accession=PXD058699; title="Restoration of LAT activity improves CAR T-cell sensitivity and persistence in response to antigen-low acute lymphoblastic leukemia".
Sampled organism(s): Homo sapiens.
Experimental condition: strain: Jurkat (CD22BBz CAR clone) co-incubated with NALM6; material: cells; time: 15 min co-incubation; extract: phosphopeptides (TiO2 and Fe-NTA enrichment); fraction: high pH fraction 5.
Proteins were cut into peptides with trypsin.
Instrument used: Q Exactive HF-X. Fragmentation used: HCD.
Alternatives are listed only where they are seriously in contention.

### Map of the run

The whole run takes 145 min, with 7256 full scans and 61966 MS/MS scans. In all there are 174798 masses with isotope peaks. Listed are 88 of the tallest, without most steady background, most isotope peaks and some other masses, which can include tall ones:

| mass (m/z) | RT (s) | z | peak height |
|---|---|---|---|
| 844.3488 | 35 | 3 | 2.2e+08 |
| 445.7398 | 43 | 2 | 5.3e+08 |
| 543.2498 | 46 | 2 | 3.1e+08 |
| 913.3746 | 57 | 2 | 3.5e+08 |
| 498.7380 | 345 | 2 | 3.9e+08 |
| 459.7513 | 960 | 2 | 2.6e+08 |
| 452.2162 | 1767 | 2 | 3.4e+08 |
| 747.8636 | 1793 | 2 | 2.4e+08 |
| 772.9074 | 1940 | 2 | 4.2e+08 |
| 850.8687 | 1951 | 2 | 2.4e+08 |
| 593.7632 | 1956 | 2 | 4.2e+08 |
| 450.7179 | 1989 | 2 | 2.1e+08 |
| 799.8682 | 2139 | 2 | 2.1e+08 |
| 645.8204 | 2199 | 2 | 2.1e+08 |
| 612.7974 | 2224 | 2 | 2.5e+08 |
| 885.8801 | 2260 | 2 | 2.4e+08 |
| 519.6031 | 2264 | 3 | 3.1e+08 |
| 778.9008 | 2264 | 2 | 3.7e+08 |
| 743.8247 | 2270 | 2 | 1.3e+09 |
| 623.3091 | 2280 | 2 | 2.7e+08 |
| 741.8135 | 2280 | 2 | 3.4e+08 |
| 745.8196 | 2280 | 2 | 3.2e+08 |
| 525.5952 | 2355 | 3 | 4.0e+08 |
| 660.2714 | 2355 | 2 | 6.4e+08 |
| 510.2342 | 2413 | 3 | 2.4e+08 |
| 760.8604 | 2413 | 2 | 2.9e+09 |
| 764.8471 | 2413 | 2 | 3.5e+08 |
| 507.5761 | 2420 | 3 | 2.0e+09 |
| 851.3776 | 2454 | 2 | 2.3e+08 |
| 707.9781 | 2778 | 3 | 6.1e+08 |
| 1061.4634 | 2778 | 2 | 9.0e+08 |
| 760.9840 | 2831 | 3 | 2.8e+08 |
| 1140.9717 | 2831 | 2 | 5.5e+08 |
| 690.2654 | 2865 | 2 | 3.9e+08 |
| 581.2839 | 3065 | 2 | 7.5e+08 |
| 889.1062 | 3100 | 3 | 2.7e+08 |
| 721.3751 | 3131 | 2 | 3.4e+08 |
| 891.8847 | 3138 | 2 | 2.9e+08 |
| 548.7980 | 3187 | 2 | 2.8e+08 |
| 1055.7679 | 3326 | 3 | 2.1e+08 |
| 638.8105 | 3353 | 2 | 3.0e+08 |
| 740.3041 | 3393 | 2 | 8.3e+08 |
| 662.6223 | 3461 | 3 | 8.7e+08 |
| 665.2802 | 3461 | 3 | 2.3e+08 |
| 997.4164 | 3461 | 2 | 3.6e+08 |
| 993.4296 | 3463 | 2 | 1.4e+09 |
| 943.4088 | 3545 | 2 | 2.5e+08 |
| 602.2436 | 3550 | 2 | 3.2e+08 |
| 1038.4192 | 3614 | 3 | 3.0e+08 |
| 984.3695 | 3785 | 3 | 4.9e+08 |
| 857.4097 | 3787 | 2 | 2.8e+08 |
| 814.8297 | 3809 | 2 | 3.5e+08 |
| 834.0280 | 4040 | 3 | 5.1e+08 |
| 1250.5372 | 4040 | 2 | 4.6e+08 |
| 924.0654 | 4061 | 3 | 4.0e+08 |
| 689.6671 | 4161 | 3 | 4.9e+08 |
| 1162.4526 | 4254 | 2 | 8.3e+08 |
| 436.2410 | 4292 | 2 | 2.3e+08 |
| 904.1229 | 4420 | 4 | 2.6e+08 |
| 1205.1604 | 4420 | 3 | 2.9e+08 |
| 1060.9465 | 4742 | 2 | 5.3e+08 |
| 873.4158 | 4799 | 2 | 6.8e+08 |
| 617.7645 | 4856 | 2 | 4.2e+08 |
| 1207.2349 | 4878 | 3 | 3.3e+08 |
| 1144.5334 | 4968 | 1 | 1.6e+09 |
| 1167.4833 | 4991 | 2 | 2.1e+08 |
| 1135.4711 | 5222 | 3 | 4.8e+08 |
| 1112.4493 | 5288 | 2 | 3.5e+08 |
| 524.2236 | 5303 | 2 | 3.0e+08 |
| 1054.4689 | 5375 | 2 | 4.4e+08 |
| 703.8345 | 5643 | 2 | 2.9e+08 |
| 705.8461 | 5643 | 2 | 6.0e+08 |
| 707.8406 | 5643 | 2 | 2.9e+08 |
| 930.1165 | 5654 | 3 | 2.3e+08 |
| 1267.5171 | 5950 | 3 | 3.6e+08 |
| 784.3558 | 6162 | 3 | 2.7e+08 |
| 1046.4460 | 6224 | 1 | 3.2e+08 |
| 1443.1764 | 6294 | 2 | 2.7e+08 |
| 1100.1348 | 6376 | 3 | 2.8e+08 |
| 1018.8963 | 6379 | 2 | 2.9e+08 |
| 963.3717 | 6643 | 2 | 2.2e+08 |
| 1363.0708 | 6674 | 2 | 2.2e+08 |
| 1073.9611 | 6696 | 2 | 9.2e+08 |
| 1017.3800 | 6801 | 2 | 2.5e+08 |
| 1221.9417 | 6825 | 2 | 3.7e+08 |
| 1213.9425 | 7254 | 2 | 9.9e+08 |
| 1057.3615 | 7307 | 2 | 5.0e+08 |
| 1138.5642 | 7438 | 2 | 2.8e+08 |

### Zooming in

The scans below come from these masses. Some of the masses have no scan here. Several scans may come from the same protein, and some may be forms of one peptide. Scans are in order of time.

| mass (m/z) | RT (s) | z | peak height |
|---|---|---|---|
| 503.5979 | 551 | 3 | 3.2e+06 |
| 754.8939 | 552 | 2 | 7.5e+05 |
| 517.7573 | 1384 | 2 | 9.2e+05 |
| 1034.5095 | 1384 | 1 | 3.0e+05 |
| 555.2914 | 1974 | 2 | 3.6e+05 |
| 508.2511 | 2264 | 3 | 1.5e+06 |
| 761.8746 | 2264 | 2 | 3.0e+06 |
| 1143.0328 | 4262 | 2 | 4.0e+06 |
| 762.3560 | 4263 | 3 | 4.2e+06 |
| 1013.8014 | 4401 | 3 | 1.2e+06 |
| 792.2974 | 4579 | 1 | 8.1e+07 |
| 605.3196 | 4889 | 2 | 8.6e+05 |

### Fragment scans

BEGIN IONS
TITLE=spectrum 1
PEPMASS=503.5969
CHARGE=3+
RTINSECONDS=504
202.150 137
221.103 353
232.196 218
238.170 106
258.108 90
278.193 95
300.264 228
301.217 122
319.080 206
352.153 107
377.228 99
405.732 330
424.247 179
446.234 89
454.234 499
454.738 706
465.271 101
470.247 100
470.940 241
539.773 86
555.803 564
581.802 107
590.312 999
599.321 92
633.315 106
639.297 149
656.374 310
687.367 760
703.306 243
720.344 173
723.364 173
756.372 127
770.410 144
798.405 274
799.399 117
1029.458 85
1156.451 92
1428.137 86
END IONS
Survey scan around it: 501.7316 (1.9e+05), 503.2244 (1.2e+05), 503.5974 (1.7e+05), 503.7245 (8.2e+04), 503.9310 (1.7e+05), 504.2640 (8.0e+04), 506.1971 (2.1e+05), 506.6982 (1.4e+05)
What each peak is: y2+ (238.170); y3+ (424.247); y6+ (723.364); y9++ (555.803); y10++ (639.297); b2+ (232.196); y10-H3PO4++ (590.312); y11-H3PO4++ (656.374); b3-H3PO4+ (301.217); precursor-H3PO4+++ (470.940)
Candidates:
1) VK(+4)S(ph)PQR(+6)PSDWSK(+4) (prob. 0.99)

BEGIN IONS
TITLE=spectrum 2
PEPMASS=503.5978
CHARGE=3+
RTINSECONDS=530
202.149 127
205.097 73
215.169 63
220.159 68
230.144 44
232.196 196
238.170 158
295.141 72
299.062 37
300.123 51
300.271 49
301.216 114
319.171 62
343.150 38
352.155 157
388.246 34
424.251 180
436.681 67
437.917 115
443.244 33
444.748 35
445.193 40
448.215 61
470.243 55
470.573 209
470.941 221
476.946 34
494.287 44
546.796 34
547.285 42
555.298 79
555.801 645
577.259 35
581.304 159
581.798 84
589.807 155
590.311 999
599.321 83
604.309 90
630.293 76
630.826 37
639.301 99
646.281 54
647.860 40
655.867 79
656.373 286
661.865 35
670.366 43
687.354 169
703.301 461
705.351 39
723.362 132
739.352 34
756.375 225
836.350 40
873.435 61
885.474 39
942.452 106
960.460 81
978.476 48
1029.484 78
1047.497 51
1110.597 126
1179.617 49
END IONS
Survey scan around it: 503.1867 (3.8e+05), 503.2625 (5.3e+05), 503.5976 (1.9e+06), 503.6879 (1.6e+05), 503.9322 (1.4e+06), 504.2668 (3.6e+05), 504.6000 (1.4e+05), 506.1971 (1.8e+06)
Same precursor as scan 1 and at about the same time. Recurring here: that scan's b2+, y2+, y3+, y6+, y9++ and y10++.
What each peak is: y2+ (238.170); y3+ (424.251); y6+ (723.362); y7+ (885.474); y7++ (443.244); y9+ (1110.597); y9++ (555.801); y10++ (639.301); y11+++ (470.573); b2+ (232.196); y2-H2O+ (220.159); y9-H2O++ (546.796); y9-NH3++ (547.285); y10-H3PO4+ (1179.617); y10-H3PO4++ (590.311); y10-H2O++ (630.293); y11-H3PO4++ (656.373); b2-NH3+ (215.169); b3-H3PO4+ (301.216); b9-H3PO4++ (494.287); precursor-H3PO4+++ (470.941); int. K(+4)S(ph) (300.123); int. PQR(+6)PSD (687.354)
Candidates:
1) VK(+4)S(ph)PQR(+6)PSDWSK(+4) (prob. 0.99)

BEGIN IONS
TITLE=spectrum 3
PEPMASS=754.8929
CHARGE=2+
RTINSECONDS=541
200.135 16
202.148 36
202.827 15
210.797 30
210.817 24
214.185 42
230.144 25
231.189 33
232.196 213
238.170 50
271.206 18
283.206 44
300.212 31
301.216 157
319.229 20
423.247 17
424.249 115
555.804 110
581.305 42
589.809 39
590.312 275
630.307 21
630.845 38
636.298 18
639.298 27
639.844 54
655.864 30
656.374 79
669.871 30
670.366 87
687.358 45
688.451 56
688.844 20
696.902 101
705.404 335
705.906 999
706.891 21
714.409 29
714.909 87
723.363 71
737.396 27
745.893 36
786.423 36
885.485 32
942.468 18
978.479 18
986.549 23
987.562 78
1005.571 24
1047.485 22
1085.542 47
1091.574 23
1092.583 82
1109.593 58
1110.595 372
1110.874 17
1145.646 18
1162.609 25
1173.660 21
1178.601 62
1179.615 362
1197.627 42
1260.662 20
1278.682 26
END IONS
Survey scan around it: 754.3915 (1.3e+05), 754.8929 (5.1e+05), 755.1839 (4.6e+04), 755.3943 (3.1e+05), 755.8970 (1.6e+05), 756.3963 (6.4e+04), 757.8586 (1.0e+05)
The same neutral mass as scan 2, at another charge and at about the same time. Shared peaks include that scan's b2+, y2+, y3+, y6+, y7+, y9+, y9++ and y10++.
What each peak is: y2+ (238.170); y3+ (424.249); y6+ (723.363); y7+ (885.485); y9+ (1110.595); y9++ (555.804); y10++ (639.298); b2+ (232.196); b6+ (786.423); b9+ (1085.542); y9-H2O+ (1092.583); y10-H3PO4+ (1179.615); y10-H3PO4++ (590.312); y11-H3PO4++ (656.374); b2-H2O+ (214.185); b3-H3PO4+ (301.216); b6-H3PO4+ (688.451); b9-H3PO4+ (987.562); b11-H3PO4+ (1260.662); b11-H3PO4++ (630.845); precursor-H3PO4++ (705.906); precursor-H2O++ (745.893)
Candidates:
1) VK(+4)S(ph)PQR(+6)PSDWSK(+4) (prob. 0.99)

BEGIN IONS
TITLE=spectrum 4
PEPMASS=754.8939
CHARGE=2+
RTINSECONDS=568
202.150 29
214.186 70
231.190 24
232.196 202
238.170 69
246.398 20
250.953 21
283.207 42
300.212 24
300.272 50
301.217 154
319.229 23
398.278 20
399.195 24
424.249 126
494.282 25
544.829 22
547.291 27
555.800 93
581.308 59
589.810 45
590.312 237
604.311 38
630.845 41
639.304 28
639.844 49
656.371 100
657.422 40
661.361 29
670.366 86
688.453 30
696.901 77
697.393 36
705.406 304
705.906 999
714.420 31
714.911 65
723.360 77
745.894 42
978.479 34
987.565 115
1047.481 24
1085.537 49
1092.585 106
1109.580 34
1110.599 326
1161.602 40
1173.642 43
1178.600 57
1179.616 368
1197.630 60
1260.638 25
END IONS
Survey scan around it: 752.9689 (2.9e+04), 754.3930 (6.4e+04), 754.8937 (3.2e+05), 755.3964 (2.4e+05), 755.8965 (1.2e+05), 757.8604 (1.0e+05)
The same neutral mass as scan 2, in a different charge state. Recurring here: scan 2's b2+, y2+, y3+, y6+, y9+, y9++ and y10++.
What each peak is: y2+ (238.170); y3+ (424.249); y6+ (723.360); y9+ (1110.599); y9++ (555.800); y10++ (639.304); b2+ (232.196); b3+ (399.195); b9+ (1085.537); y9-H2O+ (1092.585); y9-NH3++ (547.291); y10-H3PO4+ (1179.616); y10-H3PO4++ (590.312); y11-H3PO4++ (656.371); b2-H2O+ (214.186); b3-H3PO4+ (301.217); b6-H3PO4+ (688.453); b9-H3PO4+ (987.565); b9-H3PO4++ (494.282); b10-H3PO4+ (1173.642); b11-H3PO4++ (630.845); precursor-H3PO4++ (705.906); precursor-H2O++ (745.894)
Candidates:
1) VK(+4)S(ph)PQR(+6)PSDWSK(+4) (prob. 0.99)

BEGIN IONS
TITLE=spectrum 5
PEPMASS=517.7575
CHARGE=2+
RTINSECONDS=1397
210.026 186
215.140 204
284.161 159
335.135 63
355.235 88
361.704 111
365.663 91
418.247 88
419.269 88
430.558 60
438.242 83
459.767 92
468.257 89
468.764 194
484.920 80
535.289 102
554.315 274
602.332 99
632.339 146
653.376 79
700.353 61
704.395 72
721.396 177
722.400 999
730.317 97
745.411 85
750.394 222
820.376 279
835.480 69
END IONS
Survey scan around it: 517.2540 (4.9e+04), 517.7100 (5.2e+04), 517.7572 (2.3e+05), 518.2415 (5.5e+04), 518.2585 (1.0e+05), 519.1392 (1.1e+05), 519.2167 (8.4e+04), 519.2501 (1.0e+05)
What each peak is: y6+ (554.315); y7+ (653.376); y8+ (820.376); b2+ (215.140); y8-H3PO4+ (722.400); y8-H3PO4++ (361.704); y9-H3PO4+ (835.480); y9-H3PO4++ (418.247); b3-H3PO4+ (284.161); precursor-H3PO4++ (468.764)
Candidates:
1) TIS(ph)VSGSTAK(+4) (prob. 0.90)

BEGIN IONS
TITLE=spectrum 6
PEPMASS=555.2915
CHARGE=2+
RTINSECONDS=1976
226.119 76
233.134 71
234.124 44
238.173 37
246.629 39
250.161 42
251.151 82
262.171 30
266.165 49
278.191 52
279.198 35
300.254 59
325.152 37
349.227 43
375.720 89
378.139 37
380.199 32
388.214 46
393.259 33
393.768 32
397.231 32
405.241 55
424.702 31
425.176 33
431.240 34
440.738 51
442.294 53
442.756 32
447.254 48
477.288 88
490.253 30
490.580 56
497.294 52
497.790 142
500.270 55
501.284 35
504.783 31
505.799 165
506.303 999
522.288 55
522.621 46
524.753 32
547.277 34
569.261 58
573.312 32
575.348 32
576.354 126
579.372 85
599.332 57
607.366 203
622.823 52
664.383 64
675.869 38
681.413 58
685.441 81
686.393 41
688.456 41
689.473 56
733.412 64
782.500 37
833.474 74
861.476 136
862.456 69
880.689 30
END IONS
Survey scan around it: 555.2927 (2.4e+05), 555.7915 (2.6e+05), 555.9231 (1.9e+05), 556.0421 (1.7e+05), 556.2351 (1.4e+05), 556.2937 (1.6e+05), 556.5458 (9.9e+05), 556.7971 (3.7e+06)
What each peak is: y2+ (279.198); b2+ (250.161); b3+ (397.231); b5+ (607.366); b6+ (664.383); y2-NH3+ (262.171); y4-H3PO4+ (405.241); b2-NH3+ (233.134); b3-NH3+ (380.199); b7-H3PO4+ (733.412); b8-H3PO4+ (861.476); b8-H3PO4++ (431.240); a5+ (579.372); precursor-H3PO4++ (506.303)
Candidates:
1) SR(+6)FPIGS(ph)QK(+4) (prob. 0.99)

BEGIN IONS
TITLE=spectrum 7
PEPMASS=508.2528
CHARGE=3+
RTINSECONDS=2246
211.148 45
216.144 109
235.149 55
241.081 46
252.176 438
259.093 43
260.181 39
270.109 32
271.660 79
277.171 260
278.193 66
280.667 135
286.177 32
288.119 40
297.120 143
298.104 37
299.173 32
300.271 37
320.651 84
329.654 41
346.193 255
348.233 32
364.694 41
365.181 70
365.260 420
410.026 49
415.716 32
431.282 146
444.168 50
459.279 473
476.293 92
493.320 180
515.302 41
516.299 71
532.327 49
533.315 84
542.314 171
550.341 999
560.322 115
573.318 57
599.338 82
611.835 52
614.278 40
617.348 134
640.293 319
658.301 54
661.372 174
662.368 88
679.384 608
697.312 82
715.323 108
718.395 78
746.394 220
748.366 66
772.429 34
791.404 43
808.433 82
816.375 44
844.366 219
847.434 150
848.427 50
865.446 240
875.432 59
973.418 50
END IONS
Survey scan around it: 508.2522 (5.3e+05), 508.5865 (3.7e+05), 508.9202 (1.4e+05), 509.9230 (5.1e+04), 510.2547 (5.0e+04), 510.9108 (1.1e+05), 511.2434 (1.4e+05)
What each peak is: y2+ (252.176); y3+ (365.260); y4+ (493.320); y5+ (550.341); y6+ (679.384); y7+ (808.433); y8+ (865.446); b2+ (277.171); b3+ (444.168); b5+ (658.301); b5++ (329.654); b6+ (715.323); b7+ (844.366); b8+ (973.418); y2-NH3+ (235.149); y3-NH3+ (348.233); y4-NH3+ (476.293); y5-NH3+ (533.315); y6-H2O+ (661.372); y7-NH3+ (791.404); y8-H2O+ (847.434); y8-NH3+ (848.427); b3-H3PO4+ (346.193); b4-H3PO4+ (459.279); b5-H3PO4+ (560.322); b5-H2O+ (640.293); b5-H3PO4++ (280.667); b5-H2O++ (320.651); b6-H3PO4+ (617.348); b6-H2O+ (697.312); b7-H3PO4+ (746.394); b8-H3PO4+ (875.432); a7+ (816.375); int. EE-H2O (241.081); int. EE (259.093); int. TGE-H2O (270.109); int. TGE (288.119); int. GQL (299.173)
Candidates:
1) R(+6)NS(ph)LTGEEGQLAR(+6) (prob. 0.99)

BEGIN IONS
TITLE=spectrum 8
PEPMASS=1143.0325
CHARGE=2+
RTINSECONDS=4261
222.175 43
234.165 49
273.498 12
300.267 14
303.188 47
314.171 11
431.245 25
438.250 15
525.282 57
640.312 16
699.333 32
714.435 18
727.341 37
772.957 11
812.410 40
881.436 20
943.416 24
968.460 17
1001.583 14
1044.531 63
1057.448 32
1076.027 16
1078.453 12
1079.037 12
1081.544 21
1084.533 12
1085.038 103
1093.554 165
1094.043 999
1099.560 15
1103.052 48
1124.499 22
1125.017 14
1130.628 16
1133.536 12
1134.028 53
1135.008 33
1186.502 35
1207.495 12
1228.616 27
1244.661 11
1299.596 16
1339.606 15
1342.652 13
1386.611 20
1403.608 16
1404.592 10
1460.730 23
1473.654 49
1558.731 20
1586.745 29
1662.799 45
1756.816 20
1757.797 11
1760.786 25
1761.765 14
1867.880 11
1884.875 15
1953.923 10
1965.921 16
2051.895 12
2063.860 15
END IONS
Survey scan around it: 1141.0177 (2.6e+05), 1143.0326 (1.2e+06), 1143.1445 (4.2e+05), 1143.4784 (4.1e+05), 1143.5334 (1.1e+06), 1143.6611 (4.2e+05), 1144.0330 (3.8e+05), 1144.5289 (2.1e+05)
What each peak is: y2+ (222.175); y4+ (438.250); y5+ (525.282); y6+ (640.312); y7+ (727.341); y9+ (943.416); y10+ (1057.448); y11+ (1186.502); y12+ (1299.596); y13+ (1386.611); y14+ (1473.654); y15+ (1586.745); y17+ (1756.816); y18+ (1884.875); y19+ (2051.895); b2+ (234.165); b6+ (699.333); b7+ (812.410); b10+ (1099.560); b11+ (1228.616); b12+ (1342.652); b14+ (1558.731); b16+ (1760.786); b19+ (2063.860); y18-NH3+ (1867.880); y19-H3PO4+ (1953.923); b3-H3PO4+ (303.188); b4-H3PO4+ (431.245); b7-H3PO4+ (714.435); b8-H2O+ (881.436); b9-H2O+ (968.460); b10-H3PO4+ (1001.583); b10-H2O+ (1081.544); b11-H3PO4+ (1130.628); b12-H3PO4+ (1244.661); b14-H3PO4+ (1460.730); b16-H3PO4+ (1662.799); b19-H3PO4+ (1965.921); precursor-H3PO4++ (1094.043); precursor-H2O++ (1134.028)
Candidates:
1) R(+6)AS(ph)QGLLSSIENSESDSSEAK(+4) (prob. 0.99)

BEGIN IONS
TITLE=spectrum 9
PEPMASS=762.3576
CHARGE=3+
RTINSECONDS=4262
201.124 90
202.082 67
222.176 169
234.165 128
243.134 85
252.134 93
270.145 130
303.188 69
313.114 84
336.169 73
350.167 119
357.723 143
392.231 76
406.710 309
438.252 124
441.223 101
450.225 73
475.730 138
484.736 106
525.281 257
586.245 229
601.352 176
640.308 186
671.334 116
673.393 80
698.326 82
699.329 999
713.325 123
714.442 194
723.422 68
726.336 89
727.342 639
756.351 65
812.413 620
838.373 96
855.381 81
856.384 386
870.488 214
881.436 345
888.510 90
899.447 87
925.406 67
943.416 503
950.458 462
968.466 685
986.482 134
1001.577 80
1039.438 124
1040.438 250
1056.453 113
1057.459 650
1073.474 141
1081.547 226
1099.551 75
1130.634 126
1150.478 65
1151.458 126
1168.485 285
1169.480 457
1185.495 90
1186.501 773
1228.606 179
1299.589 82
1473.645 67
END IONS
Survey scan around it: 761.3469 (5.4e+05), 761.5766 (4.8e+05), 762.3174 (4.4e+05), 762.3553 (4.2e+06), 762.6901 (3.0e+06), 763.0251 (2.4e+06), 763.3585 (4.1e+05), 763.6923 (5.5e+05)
Same neutral mass as scan 8, at another charge and at about the same time. The peaks in common include scan 8's y5+, y6+, y7+, y9+, y10+, y11+, y12+ and y14+.
What each peak is: y2+ (222.176); y4+ (438.252); y5+ (525.281); y6+ (640.308); y7+ (727.342); y8+ (856.384); y9+ (943.416); y10+ (1057.459); y11+ (1186.501); y12+ (1299.589); y14+ (1473.645); b2+ (234.165); b5+ (586.245); b6+ (699.329); b6++ (350.167); b7+ (812.413); b7++ (406.710); b8+ (899.447); b8++ (450.225); b9+ (986.482); b10+ (1099.551); b11+ (1228.606); y8-H2O+ (838.373); y9-H2O+ (925.406); y10-H2O+ (1039.438); y10-NH3+ (1040.438); y11-H2O+ (1168.485); y11-NH3+ (1169.480); b3-H3PO4+ (303.188); b6-H3PO4+ (601.352); b7-H3PO4+ (714.442); b7-H3PO4++ (357.723); b8-H2O+ (881.436); b8-H2O++ (441.223); b9-H2O+ (968.466); b9-H2O++ (484.736); b10-H3PO4+ (1001.577); b10-H2O+ (1081.547); b11-H3PO4+ (1130.634); a6+ (671.334); precursor-H2O+++ (756.351); int. LS (201.124); int. NS (202.082); int. IE (243.134)
Candidates:
1) R(+6)AS(ph)QGLLSSIENSESDSSEAK(+4) (prob. 0.99)

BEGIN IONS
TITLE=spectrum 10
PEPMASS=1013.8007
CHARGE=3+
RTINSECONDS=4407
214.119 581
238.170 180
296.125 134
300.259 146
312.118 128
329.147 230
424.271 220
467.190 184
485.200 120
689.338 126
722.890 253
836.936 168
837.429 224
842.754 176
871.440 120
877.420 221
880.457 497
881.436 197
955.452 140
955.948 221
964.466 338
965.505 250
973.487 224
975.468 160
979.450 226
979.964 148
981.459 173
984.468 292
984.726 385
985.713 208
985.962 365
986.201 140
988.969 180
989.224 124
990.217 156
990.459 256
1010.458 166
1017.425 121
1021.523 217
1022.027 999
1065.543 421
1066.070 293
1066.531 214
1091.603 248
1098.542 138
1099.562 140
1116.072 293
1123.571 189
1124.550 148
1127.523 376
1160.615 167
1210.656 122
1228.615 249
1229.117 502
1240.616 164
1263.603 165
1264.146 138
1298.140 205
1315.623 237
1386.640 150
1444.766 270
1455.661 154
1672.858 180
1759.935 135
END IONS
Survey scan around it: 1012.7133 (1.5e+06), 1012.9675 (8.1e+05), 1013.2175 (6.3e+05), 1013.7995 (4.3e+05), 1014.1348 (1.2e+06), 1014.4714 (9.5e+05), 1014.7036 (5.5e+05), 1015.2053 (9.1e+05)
What each peak is: y2+ (238.170); y12+ (1210.656); y14+ (1444.766); y14++ (722.890); y16+ (1672.858); y16++ (836.936); y17++ (880.457); y20++ (1022.027); y21++ (1065.543); y22++ (1116.072); y24++ (1229.117); b2+ (214.119); b3+ (329.147); y17-H2O++ (871.440); b3-NH3+ (312.118); b5-H3PO4+ (485.200)
Candidates:
1) NVDSS(ph)PETSPSVSPMPHSSSIANLQTASK(+4) (prob. 0.75)
2) NVDS(ph)SPETSPSVSPMPHSSSIANLQTASK(+4) (prob. 0.10)

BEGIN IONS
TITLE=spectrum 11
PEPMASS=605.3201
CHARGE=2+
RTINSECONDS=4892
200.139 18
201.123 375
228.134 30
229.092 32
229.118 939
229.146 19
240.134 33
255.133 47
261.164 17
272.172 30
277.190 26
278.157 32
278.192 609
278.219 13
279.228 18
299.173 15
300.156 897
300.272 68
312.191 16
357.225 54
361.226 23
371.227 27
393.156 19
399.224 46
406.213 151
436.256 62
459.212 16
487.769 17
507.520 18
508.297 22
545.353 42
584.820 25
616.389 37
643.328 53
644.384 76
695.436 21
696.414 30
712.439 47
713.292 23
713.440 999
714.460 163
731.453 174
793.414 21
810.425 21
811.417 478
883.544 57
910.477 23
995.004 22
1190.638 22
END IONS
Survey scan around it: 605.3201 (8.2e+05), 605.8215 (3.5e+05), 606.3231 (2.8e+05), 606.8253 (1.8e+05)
What each peak is: y2+ (278.192); y5+ (643.328); y7+ (811.417); y7++ (406.213); b2+ (229.118); b3+ (300.156); b4+ (399.224); y2-NH3+ (261.164); y3-H3PO4+ (361.226); y5-H3PO4+ (545.353); y6-H3PO4+ (616.389); y7-H3PO4+ (713.440); y7-H2O+ (793.414); y7-H3PO4++ (357.225); y9-H3PO4+ (883.544); a2+ (201.123); a4+ (371.227); int. PAA (240.134)
Candidates:
1) DLAVPAALT(ph)PR(+6) (prob. 0.99)

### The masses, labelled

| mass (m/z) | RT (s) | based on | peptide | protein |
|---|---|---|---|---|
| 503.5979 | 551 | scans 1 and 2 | VK(+4)S(ph)PQR(+6)PSDWSK(+4) | RIF1 |
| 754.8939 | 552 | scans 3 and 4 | VK(+4)S(ph)PQR(+6)PSDWSK(+4) | RIF1 |
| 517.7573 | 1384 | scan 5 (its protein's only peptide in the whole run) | TIS(ph)VSGSTAK(+4) | DMXL2 (rests on one peptide) |
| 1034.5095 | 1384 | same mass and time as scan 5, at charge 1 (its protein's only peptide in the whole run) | TIS(ph)VSGSTAK(+4) | DMXL2 (rests on one peptide) |
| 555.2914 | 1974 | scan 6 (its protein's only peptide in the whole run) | SR(+6)FPIGS(ph)QK(+4) | KIAA0753 (rests on one peptide) |
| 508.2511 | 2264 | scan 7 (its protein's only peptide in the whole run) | R(+6)NS(ph)LTGEEGQLAR(+6) | SGPP1 (rests on one peptide) |
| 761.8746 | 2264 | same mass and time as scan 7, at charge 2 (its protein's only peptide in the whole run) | R(+6)NS(ph)LTGEEGQLAR(+6) | SGPP1 (rests on one peptide) |
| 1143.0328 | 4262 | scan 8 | R(+6)AS(ph)QGLLSSIENSESDSSEAK(+4) | RIF1 |
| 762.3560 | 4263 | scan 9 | R(+6)AS(ph)QGLLSSIENSESDSSEAK(+4) | RIF1 |
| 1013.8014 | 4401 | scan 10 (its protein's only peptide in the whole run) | NVDSS(ph)PETSPSVSPMPHSSSIANLQTASK(+4) (site uncertain) | DMXL2 (rests on one peptide) |
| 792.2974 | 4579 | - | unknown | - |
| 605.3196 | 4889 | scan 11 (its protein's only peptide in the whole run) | DLAVPAALT(ph)PR(+6) | NUP210 (rests on one peptide) |

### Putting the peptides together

- Scans 1, 2, 3, 4, 8 and 9: 2 peptides of Telomere-associated protein RIF1 (RIF1, Q5UIP0). These scans cover residues 780-791 and 1540-1560 of its 2472 residues.
- Scans 5 and 10: 2 peptides of DmX-like protein 2 (DMXL2, Q8TDJ6). These scans cover residues 941-969 and 1398-1407 of its 3036 residues.